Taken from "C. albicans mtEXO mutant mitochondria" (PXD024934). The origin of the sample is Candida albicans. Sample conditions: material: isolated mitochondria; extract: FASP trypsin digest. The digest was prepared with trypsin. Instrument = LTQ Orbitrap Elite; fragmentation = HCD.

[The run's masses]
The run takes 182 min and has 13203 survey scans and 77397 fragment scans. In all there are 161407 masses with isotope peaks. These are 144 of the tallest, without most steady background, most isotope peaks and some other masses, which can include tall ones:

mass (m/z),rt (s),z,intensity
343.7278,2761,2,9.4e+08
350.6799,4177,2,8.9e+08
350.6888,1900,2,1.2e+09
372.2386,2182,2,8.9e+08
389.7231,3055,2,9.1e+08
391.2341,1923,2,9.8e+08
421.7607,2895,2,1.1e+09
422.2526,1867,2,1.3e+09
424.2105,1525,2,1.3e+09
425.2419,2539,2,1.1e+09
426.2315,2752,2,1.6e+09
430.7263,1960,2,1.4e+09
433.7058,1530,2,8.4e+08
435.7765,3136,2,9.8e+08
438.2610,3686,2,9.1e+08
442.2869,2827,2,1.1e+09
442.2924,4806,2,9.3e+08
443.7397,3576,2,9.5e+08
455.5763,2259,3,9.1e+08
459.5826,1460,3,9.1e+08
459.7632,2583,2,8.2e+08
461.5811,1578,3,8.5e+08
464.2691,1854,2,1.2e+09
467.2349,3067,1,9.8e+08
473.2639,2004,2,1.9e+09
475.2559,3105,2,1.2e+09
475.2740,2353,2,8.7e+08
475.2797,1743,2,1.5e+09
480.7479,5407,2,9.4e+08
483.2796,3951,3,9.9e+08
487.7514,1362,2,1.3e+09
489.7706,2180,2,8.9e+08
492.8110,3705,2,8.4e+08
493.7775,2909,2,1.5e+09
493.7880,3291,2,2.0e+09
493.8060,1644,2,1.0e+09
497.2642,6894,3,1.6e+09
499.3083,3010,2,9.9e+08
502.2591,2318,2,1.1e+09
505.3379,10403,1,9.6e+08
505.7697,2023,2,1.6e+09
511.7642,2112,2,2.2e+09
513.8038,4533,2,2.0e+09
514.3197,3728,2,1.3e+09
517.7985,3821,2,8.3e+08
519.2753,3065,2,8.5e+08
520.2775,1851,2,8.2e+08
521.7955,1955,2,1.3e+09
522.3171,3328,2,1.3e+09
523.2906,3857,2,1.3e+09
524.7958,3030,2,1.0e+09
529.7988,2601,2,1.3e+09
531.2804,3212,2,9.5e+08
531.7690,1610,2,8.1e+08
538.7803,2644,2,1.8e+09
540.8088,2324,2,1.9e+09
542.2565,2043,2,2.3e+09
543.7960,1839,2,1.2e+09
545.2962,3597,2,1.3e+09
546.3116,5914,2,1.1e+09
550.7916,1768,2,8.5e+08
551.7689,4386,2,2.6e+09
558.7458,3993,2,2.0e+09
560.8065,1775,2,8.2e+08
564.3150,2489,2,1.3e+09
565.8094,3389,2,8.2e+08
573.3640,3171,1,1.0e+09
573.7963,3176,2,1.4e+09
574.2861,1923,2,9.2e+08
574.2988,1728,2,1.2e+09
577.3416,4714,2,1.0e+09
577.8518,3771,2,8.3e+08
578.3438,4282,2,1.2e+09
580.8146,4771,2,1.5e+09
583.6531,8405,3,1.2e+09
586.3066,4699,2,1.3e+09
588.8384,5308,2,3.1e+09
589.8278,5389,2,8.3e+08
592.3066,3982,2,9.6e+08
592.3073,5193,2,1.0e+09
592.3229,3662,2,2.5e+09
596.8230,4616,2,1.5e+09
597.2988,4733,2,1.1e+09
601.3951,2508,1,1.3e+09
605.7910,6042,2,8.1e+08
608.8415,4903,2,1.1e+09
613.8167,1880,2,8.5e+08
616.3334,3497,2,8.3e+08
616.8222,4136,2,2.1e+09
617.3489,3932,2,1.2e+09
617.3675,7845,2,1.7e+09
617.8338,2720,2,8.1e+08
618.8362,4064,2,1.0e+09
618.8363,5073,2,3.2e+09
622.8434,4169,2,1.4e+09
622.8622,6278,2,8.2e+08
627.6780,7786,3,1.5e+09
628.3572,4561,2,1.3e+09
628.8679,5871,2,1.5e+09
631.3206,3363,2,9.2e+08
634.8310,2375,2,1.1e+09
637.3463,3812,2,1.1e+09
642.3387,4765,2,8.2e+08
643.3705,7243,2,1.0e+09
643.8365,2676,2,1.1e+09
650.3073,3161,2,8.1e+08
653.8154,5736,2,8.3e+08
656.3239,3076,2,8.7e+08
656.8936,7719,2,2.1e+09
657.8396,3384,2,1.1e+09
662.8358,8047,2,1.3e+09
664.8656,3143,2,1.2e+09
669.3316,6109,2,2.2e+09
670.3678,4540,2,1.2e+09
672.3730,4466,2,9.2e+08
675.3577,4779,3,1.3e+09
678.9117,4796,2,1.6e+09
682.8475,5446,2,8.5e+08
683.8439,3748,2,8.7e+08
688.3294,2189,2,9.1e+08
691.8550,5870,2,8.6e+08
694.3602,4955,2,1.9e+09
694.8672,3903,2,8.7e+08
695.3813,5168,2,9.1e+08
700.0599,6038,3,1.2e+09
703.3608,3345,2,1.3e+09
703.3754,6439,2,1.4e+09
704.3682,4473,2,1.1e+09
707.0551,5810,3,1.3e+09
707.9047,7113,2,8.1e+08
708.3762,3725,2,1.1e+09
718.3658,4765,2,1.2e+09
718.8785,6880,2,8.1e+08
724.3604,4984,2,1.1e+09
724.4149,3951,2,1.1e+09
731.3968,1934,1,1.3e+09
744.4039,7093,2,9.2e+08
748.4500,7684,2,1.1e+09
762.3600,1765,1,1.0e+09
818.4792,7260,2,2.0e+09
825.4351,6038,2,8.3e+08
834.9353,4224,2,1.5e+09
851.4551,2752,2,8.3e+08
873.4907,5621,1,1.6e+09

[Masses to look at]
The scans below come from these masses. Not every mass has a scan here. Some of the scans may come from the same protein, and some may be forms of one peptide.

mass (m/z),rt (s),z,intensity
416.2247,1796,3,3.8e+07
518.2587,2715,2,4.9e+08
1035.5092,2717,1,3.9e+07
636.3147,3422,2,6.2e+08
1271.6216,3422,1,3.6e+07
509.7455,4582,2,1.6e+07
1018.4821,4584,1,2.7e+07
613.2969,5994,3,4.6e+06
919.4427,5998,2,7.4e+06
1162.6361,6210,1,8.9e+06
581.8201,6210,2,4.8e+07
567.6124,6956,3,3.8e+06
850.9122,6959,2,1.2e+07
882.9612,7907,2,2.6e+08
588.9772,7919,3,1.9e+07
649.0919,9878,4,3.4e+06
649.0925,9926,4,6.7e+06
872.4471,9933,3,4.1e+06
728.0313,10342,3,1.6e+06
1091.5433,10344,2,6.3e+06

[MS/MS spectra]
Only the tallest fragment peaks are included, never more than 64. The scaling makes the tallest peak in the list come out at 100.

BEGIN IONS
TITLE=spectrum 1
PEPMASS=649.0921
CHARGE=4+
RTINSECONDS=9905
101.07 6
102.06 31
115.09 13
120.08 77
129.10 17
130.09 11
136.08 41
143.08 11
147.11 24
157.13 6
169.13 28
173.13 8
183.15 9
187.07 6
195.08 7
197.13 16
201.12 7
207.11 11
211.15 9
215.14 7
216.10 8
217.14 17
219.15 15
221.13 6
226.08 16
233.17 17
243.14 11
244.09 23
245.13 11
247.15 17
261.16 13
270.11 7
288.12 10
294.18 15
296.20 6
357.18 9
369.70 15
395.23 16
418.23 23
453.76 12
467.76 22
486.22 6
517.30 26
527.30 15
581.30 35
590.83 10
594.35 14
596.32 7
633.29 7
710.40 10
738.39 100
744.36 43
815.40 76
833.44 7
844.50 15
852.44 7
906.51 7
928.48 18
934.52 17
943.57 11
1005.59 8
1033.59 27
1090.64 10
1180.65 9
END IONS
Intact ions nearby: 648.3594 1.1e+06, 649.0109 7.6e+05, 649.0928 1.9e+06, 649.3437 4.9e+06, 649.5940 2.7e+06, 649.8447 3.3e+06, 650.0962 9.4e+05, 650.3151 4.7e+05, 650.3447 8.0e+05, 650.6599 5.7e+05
Interpretation: AAIRDPNPVVFLENEIAYGETFK - confident, 99%
Source protein: Pyruvate dehydrogenase E1 component subunit beta (PDB1, Q5A5V6)
Ions assigned:
102.06	E immonium
115.09	a2
120.08	F immonium
129.10	y1-H2O
130.09	y1-NH3
136.08	Y immonium
143.08	b2
147.11	y1
169.13	internal PV-CO
187.07	internal GE
197.13	internal PV
215.14	internal LE-CO
216.10	internal EN-CO
219.15	internal VF-CO
226.08	internal EN-H2O
233.17	internal FL-CO
243.14	internal LE
244.09	internal EN
247.15	internal VF
261.16	internal FL
270.11	internal GET-H2O
288.12	internal GET
294.18	y2
296.20	internal PVV
357.18	internal LEN
369.70	b7 2+
395.23	y3
418.23	b8 2+
467.76	b9 2+
486.22	internal LENE
517.30	b10 2+
527.30	b5
581.30	y5
590.83	b11 2+
710.40	a7
738.39	b7
744.36	y6
815.40	y7
833.44	b15 2+
928.48	y8
934.52	b9
1005.59	a10
1033.59	b10
1180.65	b11

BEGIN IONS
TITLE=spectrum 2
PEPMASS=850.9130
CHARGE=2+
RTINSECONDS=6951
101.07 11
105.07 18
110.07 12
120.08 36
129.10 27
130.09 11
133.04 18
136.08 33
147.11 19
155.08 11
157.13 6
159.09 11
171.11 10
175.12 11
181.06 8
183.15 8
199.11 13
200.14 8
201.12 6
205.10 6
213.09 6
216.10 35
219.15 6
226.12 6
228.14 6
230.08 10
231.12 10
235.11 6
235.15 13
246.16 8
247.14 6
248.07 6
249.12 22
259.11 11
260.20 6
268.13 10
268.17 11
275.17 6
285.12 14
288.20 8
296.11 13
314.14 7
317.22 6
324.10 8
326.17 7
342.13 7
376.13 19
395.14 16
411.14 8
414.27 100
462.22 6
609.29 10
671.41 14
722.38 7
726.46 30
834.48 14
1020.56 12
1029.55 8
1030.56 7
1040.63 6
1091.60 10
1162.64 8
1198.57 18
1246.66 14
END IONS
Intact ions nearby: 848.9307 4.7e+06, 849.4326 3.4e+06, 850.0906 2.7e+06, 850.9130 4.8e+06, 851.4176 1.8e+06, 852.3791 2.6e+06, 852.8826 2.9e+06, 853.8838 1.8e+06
Interpretation: SQC[Carbamidomethyl]YAAWYGSIPGLK - confident, 99%
Source protein: Pyruvate dehydrogenase E1 component subunit beta (PDB1, Q5A5V6)
Ions assigned:
101.07	Q immonium
129.10	y1-H2O
130.09	y1-NH3
133.04	C(cam) immonium
136.08	Y immonium
147.11	y1
159.09	W immonium
216.10	b2
260.20	y2
268.17	internal IPG
317.22	y3
376.13	b3
395.14	internal C[Carbamidomethyl]YA
414.27	y4
671.41	y7
834.48	y8
1020.56	y9
1091.60	y10
1162.64	y11

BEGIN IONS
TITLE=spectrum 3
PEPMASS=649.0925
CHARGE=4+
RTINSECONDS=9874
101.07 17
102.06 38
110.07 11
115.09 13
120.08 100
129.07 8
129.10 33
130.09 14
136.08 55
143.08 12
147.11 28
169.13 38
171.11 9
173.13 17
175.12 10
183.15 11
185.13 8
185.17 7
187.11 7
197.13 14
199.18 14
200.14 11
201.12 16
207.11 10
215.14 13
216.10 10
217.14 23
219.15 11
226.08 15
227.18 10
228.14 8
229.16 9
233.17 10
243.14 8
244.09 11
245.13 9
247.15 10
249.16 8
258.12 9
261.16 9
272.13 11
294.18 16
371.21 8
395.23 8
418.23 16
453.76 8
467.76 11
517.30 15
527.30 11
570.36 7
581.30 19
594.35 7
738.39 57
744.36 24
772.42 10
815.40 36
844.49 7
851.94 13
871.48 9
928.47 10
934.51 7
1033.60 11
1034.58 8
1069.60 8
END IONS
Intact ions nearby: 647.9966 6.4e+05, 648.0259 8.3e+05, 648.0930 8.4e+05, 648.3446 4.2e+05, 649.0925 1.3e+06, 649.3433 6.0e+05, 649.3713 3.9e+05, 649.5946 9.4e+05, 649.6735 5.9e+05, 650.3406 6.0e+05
Same precursor as scan 1. The peaks in common include scan 1's b10 2+, y1, y2, y3, y5, y6, y7 and y8.
Interpretation: AAIRDPNPVVFLENEIAYGETFK - confident, 99%
Source protein: Pyruvate dehydrogenase E1 component subunit beta (PDB1, Q5A5V6)
Ions assigned:
102.06	E immonium
115.09	a2
120.08	F immonium
129.10	y1-H2O
130.09	y1-NH3
136.08	Y immonium
143.08	b2
147.11	y1
169.13	internal PV-CO
185.13	internal AI
197.13	internal PV
215.14	internal LE-CO
216.10	internal EN-CO
219.15	internal VF-CO
226.08	internal EN-H2O
233.17	internal FL-CO
243.14	internal LE
244.09	internal EN
247.15	internal VF
261.16	internal FL
294.18	y2
395.23	y3
418.23	b8 2+
467.76	b9 2+
517.30	b10 2+
527.30	b5
581.30	y5
738.39	b7
744.36	y6
815.40	y7
928.47	y8
934.51	b9
1033.60	b10

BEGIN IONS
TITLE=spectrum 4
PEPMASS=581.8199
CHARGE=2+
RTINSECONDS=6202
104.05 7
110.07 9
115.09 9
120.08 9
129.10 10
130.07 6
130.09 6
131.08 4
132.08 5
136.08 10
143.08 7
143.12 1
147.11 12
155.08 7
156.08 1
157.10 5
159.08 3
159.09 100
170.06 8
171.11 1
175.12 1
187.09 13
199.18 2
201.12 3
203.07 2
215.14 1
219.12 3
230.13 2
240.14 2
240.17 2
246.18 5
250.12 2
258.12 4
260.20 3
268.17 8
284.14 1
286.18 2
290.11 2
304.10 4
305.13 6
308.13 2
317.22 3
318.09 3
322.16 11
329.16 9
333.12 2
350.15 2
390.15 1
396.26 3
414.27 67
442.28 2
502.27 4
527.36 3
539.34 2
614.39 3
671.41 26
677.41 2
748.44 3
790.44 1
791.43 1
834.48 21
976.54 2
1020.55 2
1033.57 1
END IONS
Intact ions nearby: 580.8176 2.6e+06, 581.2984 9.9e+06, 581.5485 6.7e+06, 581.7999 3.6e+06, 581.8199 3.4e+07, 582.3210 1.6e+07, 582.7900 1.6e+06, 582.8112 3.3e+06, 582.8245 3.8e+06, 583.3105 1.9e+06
Against scan 2, the neutral mass is about 538.19 Da lighter. Shared peaks include scan 2's y1, y2, y3, y4, y7, y8 and y9.
Interpretation: AAWYGSIPGLK - confident, 99%
Source protein: Pyruvate dehydrogenase E1 component subunit beta (PDB1, Q5A5V6)
Ions assigned:
115.09	a2
129.10	y1-H2O
130.09	y1-NH3
136.08	Y immonium
143.08	b2
143.12	internal GL-CO
147.11	y1
155.08	internal PG
159.09	W immonium
171.11	internal GL
201.12	internal SI
230.13	internal AW-CO
258.12	internal AW
260.20	y2
268.17	internal IPG
290.11	internal YGS-H2O
308.13	internal YGS
317.22	y3
322.16	internal WY-CO
329.16	b3
350.15	internal WY
396.26	y4-H2O
414.27	y4
502.27	y9-NH3 2+
527.36	y5
614.39	y6
671.41	y7
834.48	y8
1020.55	y9

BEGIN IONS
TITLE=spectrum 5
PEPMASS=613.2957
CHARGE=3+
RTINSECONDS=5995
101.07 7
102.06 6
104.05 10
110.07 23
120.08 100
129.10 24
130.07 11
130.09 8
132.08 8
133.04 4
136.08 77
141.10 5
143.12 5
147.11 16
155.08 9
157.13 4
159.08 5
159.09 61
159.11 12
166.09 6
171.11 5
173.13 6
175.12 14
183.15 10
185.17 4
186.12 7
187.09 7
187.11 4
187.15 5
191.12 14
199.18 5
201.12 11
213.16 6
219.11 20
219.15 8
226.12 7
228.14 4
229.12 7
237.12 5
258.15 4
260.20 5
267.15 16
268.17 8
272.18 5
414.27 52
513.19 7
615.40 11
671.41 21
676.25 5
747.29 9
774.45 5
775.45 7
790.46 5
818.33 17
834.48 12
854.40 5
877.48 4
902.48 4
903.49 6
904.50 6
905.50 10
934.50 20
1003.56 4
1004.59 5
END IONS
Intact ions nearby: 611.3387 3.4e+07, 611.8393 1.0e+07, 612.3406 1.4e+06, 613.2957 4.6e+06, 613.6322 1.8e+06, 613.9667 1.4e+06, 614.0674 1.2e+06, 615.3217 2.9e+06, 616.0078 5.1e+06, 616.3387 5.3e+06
Against scan 2, the neutral mass is about 137.05 Da heavier. Recurring here: that scan's y1, y2, y4, y7 and y8. Shifted by that mass: scan 2's b3 to 513.19 (b4 here).
Interpretation: HSQC[Carbamidomethyl]YAAWYGSIPGLK - confident, 99%
Source protein: Pyruvate dehydrogenase E1 component subunit beta (PDB1, Q5A5V6)
Ions assigned:
101.07	Q immonium
110.07	H immonium
129.10	y1-H2O
130.09	y1-NH3
133.04	C(cam) immonium
136.08	Y immonium
143.12	internal GL-CO
147.11	y1
155.08	internal PG
159.09	W immonium
159.11	y3 2+
171.11	internal GL
173.13	internal SI-CO
201.12	internal SI
258.15	internal GSI
260.20	y2
268.17	internal IPG
414.27	y4
513.19	b4
671.41	y7
676.25	b5
747.29	b6
818.33	b7
834.48	y8

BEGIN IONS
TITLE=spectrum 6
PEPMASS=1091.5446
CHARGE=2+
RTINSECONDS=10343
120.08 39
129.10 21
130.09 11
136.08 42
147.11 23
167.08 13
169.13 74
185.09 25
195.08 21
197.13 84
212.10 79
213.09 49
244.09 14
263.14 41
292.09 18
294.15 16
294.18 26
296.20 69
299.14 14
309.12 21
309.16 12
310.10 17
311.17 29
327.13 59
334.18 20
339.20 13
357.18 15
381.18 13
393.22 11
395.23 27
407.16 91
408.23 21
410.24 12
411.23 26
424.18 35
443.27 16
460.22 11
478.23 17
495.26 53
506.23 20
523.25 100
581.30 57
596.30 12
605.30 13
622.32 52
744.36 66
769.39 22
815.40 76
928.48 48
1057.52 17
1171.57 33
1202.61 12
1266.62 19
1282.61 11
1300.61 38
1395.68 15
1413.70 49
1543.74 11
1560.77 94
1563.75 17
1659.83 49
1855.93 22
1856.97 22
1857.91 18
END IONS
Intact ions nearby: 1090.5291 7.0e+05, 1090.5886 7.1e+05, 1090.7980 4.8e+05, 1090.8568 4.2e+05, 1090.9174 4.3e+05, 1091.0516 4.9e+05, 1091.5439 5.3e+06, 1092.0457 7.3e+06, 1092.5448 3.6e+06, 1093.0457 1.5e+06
Compared with scan 1, the neutral mass is about 411.26 Da lighter. Recurring here: scan 1's y1, y2, y3, y5, y6, y7 and y8. Moved by the same mass: scan 1's b7 to 327.13 (b3 here), b9 to 523.25 (b5 here), b10 to 622.32 (b6 here), b11 to 769.39 (b7 here).
Interpretation: DPNPVVFLENEIAYGETFK - confident, 99%
Source protein: Pyruvate dehydrogenase E1 component subunit beta (PDB1, Q5A5V6)
Ions assigned:
120.08	F immonium
129.10	y1-H2O
130.09	y1-NH3
136.08	Y immonium
147.11	y1
169.13	internal PV-CO
185.09	a2
195.08	b2-H2O
197.13	internal PV
212.10	internal PN
213.09	b2
244.09	internal EN
294.18	y2
296.20	internal PVV
299.14	a3
309.12	b3-H2O
309.16	internal PNP
310.10	b3-NH3
311.17	internal NPV
327.13	b3
357.18	internal LEN
395.23	y3
407.16	b4-NH3
408.23	internal PNPV
410.24	internal NPVV
424.18	b4
443.27	internal PVVF
495.26	a5
506.23	b5-NH3
523.25	b5
581.30	y5
605.30	b6-NH3
622.32	b6
744.36	y6
769.39	b7
815.40	y7
928.48	y8
1057.52	y9
1171.57	y10
1282.61	y11-H2O
1300.61	y11
1395.68	y12-H2O
1413.70	y12
1543.74	y13-NH3
1560.77	y13
1659.83	y14

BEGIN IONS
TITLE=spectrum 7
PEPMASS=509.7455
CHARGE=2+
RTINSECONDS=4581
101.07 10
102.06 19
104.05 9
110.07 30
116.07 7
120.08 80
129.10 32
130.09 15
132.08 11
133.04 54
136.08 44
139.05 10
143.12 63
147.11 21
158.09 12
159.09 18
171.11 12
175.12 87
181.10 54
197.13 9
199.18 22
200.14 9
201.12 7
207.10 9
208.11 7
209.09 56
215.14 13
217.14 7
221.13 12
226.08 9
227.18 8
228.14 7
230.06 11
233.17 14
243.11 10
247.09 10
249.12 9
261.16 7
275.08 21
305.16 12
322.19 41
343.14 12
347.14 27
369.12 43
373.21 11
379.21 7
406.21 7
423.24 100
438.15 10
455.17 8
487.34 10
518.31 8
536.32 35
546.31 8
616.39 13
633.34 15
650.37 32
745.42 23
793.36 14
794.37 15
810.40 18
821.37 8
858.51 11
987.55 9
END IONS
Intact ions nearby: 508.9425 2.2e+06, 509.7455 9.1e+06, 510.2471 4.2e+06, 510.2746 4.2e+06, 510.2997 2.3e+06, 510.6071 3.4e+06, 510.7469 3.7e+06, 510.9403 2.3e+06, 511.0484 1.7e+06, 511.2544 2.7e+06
Interpretation: [Gln->pyro-Glu]-QPC[Carbamidomethyl]NITFR - confident, 99%
Source protein: Pyruvate dehydrogenase E1 component subunit beta (PDB1, Q5A5V6)
Ions assigned:
101.07	Q immonium
120.08	F immonium
133.04	C(cam) immonium
158.09	y1-NH3
175.12	y1
181.10	a2
197.13	internal IT-H2O
200.14	internal NI-CO
209.09	b2
215.14	internal IT
221.13	internal TF-CO
228.14	internal NI
247.09	internal C[Carbamidomethyl]N-CO
249.12	internal TF
275.08	internal C[Carbamidomethyl]N
305.16	y2-NH3
322.19	y2
369.12	b3
406.21	y3-NH3
423.24	y3
518.31	y4-H2O
536.32	y4
633.34	y5-NH3
650.37	y5
810.40	y6

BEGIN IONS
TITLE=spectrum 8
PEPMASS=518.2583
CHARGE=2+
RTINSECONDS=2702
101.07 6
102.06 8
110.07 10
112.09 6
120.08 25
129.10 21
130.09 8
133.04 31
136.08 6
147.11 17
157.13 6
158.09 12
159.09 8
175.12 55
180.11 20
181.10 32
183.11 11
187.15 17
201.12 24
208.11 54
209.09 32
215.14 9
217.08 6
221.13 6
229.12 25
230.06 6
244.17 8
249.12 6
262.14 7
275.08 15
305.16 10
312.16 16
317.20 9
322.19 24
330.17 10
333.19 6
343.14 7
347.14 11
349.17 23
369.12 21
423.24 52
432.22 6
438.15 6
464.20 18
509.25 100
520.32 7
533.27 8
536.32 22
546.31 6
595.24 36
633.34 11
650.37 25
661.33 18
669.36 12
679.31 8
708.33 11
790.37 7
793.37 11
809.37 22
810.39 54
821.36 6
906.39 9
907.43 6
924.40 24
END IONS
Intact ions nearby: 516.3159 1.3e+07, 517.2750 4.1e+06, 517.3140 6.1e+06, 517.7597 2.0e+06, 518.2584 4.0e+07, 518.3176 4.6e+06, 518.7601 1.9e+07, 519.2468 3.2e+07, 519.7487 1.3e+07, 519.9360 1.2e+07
Against scan 7, this peptide measures about 17.03 Da heavier. Shared peaks include scan 7's y1, y2, y3, y4, y5 and y6.
Interpretation: QPC[Carbamidomethyl]NITFR - confident, 99%
Source protein: Pyruvate dehydrogenase E1 component subunit beta (PDB1, Q5A5V6)
Ions assigned:
101.07	a1
112.09	R-NH3 immonium
120.08	F immonium
133.04	C(cam) immonium
158.09	y1-NH3
175.12	y1
187.15	internal IT-CO
208.11	b2-H2O
209.09	b2-NH3
215.14	internal IT
221.13	internal TF-CO
249.12	internal TF
275.08	internal C[Carbamidomethyl]N
305.16	y2-NH3
322.19	y2
369.12	b3-NH3
423.24	y3
509.25	prec-H2O 2+
536.32	y4
633.34	y5-NH3
650.37	y5
793.37	y6-NH3
810.39	y6
Probable second peptide in the scan: IDTIMDSDK (2+), giving y1 147.11, b2 229.12, y2 262.14, b3 330.17, y3 349.17, y4 464.20, y5 595.24, y6 708.33, y7 809.37, y8 924.40

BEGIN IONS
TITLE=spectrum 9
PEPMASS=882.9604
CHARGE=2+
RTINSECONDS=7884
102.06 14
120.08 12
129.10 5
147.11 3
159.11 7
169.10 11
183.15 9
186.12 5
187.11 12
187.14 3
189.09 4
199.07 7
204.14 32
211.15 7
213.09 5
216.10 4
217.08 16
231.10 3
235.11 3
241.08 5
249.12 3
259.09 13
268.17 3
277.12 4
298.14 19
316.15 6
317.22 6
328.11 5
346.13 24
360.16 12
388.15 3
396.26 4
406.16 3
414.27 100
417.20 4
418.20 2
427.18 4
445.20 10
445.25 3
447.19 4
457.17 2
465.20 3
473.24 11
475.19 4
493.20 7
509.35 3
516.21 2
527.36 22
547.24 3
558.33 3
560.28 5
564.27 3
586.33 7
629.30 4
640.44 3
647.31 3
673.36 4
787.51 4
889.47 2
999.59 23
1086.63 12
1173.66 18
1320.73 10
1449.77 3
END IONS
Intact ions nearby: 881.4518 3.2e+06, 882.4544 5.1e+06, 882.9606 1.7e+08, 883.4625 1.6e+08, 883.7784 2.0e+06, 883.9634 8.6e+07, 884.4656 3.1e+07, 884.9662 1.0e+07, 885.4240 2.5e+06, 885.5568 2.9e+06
Interpretation: VSEEFSSPDFILPIGK - confident, 99%
Source protein: Pyruvate dehydrogenase E1 component subunit beta (PDB1, Q5A5V6)
Ions assigned:
102.06	E immonium
120.08	F immonium
129.10	y1-H2O
147.11	y1
159.11	a2
169.10	b2-H2O
183.15	internal LP-CO
186.12	y2-H2O
187.11	b2
189.09	internal SE-CO
199.07	internal SE-H2O
204.14	y2
211.15	internal LP
213.09	internal PD
217.08	internal SE
235.11	internal FS
241.08	internal EE-H2O
249.12	internal EF-CO
259.09	internal EE
268.17	internal PIG
277.12	internal EF
298.14	b3-H2O
316.15	b3
317.22	y3
328.11	internal SEE-H2O
346.13	internal SEE
360.16	internal PDF
388.15	internal EEF-H2O
396.26	y4-H2O
406.16	internal EEF
414.27	y4
417.20	a4
427.18	b4-H2O
445.20	b4
447.19	internal SPDF
473.24	internal PDFI
493.20	internal SEEF
527.36	y5
586.33	internal PDFIL
640.44	y6
787.51	y7
999.59	y9
1086.63	y10
1173.66	y11
1320.73	y12
1449.77	y13

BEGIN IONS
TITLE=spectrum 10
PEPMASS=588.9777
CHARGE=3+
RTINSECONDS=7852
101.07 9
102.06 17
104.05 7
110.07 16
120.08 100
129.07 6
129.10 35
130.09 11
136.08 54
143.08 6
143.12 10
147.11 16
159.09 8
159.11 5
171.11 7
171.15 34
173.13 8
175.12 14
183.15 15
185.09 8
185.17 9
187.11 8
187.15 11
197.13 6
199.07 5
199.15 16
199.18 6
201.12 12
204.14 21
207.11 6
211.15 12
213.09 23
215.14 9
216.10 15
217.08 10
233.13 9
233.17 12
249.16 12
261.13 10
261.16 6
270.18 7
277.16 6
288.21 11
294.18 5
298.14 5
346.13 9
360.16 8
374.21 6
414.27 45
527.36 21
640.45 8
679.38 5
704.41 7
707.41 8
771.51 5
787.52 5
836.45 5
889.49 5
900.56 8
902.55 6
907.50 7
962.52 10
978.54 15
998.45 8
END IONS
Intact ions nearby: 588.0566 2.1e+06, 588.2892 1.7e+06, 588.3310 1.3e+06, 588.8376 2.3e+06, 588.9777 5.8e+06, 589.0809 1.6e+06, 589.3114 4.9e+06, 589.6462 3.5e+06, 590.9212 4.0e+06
Same neutral mass as scan 9, in a different charge state. Recurring here: scan 9's b2, y1, y2, y4, y5, y6 and y7.
Interpretation: VSEEFSSPDFILPIGK - confident, 99%
Source protein: Pyruvate dehydrogenase E1 component subunit beta (PDB1, Q5A5V6)
Ions assigned:
102.06	E immonium
120.08	F immonium
129.10	y1-H2O
130.09	y1-NH3
147.11	y1
159.11	y3 2+
187.11	b2
204.14	y2
298.14	b3-H2O
346.13	internal SEE
360.16	internal PDF
414.27	y4
527.36	y5
640.45	y6
787.52	y7
902.55	y8

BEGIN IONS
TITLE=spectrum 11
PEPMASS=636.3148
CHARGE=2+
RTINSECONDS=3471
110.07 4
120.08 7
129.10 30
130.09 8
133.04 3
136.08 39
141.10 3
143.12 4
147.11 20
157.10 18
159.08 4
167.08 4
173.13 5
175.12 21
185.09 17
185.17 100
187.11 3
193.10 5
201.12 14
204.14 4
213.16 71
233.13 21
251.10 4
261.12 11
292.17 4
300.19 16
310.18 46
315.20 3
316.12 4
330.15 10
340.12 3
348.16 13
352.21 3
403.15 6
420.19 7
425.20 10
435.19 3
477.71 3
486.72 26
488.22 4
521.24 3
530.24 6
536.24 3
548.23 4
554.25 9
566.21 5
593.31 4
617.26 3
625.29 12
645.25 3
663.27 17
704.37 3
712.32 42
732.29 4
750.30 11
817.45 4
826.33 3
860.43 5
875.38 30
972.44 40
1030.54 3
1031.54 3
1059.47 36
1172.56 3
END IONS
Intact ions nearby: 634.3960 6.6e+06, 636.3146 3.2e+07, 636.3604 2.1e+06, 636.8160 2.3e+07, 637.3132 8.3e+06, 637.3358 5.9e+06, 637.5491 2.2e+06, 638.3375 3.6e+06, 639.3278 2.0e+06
Interpretation: VLSPYSAEDYK - confident, 99%
Source protein: Pyruvate dehydrogenase E1 component subunit beta (PDB1, Q5A5V6)
Ions assigned:
129.10	y1-H2O
130.09	y1-NH3
136.08	Y immonium
147.11	y1
157.10	internal SP-CO
159.08	internal SA
167.08	internal SP-H2O
173.13	internal LS-CO
185.09	internal SP
185.17	a2
201.12	internal LS
213.16	b2
233.13	internal PY-CO
251.10	internal YS
261.12	internal PY
292.17	y2-H2O
300.19	b3
310.18	y2
316.12	internal AED
330.15	internal SPY-H2O
348.16	internal SPY
403.15	internal SAED
425.20	y3
435.19	internal SPYS
477.71	y8-H2O 2+
486.72	y8 2+
530.24	y9 2+
536.24	y4-H2O
548.23	internal PYSAE
554.25	y4
625.29	y5
663.27	internal PYSAED
712.32	y6
875.38	y7
972.44	y8
1059.47	y9
1172.56	y10

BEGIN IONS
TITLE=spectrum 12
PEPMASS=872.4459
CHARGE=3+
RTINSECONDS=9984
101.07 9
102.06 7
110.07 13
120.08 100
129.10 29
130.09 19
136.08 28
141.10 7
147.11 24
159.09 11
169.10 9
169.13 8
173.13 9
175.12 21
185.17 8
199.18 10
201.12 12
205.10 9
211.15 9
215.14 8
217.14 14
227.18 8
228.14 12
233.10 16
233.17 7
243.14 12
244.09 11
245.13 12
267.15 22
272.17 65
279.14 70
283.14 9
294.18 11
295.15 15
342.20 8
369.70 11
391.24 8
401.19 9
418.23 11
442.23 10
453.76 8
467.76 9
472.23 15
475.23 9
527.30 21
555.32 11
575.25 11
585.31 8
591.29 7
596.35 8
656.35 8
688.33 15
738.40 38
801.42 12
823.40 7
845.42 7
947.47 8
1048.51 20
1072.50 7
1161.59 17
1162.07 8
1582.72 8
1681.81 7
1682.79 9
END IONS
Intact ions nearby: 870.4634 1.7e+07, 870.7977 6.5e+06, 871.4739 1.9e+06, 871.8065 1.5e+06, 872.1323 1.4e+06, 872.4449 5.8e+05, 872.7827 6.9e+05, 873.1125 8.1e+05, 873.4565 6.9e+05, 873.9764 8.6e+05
Interpretation: AAIRDPNPVVFLENEIAYGETFK with a sodium ion in place of a proton (+21.982 Da); the site is not settled - tentative, 40%; something else - tentative, 60%
Source protein: Pyruvate dehydrogenase E1 component subunit beta (PDB1, Q5A5V6), if the peptide is right
Ions assigned:
102.06	E immonium
120.08	F immonium
129.10	y1-H2O
130.09	y1-NH3
136.08	Y immonium
147.11	y1
294.18	y2
369.70	b7 2+
418.23	b8 2+
467.76	b9 2+
527.30	b5
738.40	b7
1161.59	b21 2+
1681.81	y14

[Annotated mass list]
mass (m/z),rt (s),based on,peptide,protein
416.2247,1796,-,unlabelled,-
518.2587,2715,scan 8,QPC[Carbamidomethyl]NITFR,PDB1
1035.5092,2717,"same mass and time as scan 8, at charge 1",QPC[Carbamidomethyl]NITFR,PDB1
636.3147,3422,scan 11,VLSPYSAEDYK,PDB1
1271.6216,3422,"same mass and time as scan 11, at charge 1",VLSPYSAEDYK,PDB1
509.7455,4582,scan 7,[Gln->pyro-Glu]-QPC[Carbamidomethyl]NITFR,PDB1
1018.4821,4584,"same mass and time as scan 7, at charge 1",[Gln->pyro-Glu]-QPC[Carbamidomethyl]NITFR,PDB1
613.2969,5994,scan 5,HSQC[Carbamidomethyl]YAAWYGSIPGLK,PDB1
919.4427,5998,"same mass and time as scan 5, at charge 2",HSQC[Carbamidomethyl]YAAWYGSIPGLK,PDB1
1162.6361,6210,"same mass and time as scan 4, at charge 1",AAWYGSIPGLK,PDB1
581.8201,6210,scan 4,AAWYGSIPGLK,PDB1
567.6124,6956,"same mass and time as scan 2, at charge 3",SQC[Carbamidomethyl]YAAWYGSIPGLK,PDB1
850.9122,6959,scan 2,SQC[Carbamidomethyl]YAAWYGSIPGLK,PDB1
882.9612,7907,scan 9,VSEEFSSPDFILPIGK,PDB1
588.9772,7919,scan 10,VSEEFSSPDFILPIGK,PDB1
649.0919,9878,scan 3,AAIRDPNPVVFLENEIAYGETFK,PDB1
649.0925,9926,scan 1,AAIRDPNPVVFLENEIAYGETFK,PDB1
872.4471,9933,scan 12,"AAIRDPNPVVFLENEIAYGETFK plus a sodium ion in place of a proton (+21.982 Da), site not determined (only a guess)","PDB1, if the peptide is right"
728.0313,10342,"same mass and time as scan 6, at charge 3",DPNPVVFLENEIAYGETFK,PDB1
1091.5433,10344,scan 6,DPNPVVFLENEIAYGETFK,PDB1

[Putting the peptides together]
- Scans 1, 2, 3, 4, 5, 6, 7, 8, 9, 10 and 11: 8 peptides of Pyruvate dehydrogenase E1 component subunit beta (PDB1, Q5A5V6). These scans cover residues 157-164, 177-203 and 208-246 of its 379 residues. Scan 12 may belong here too.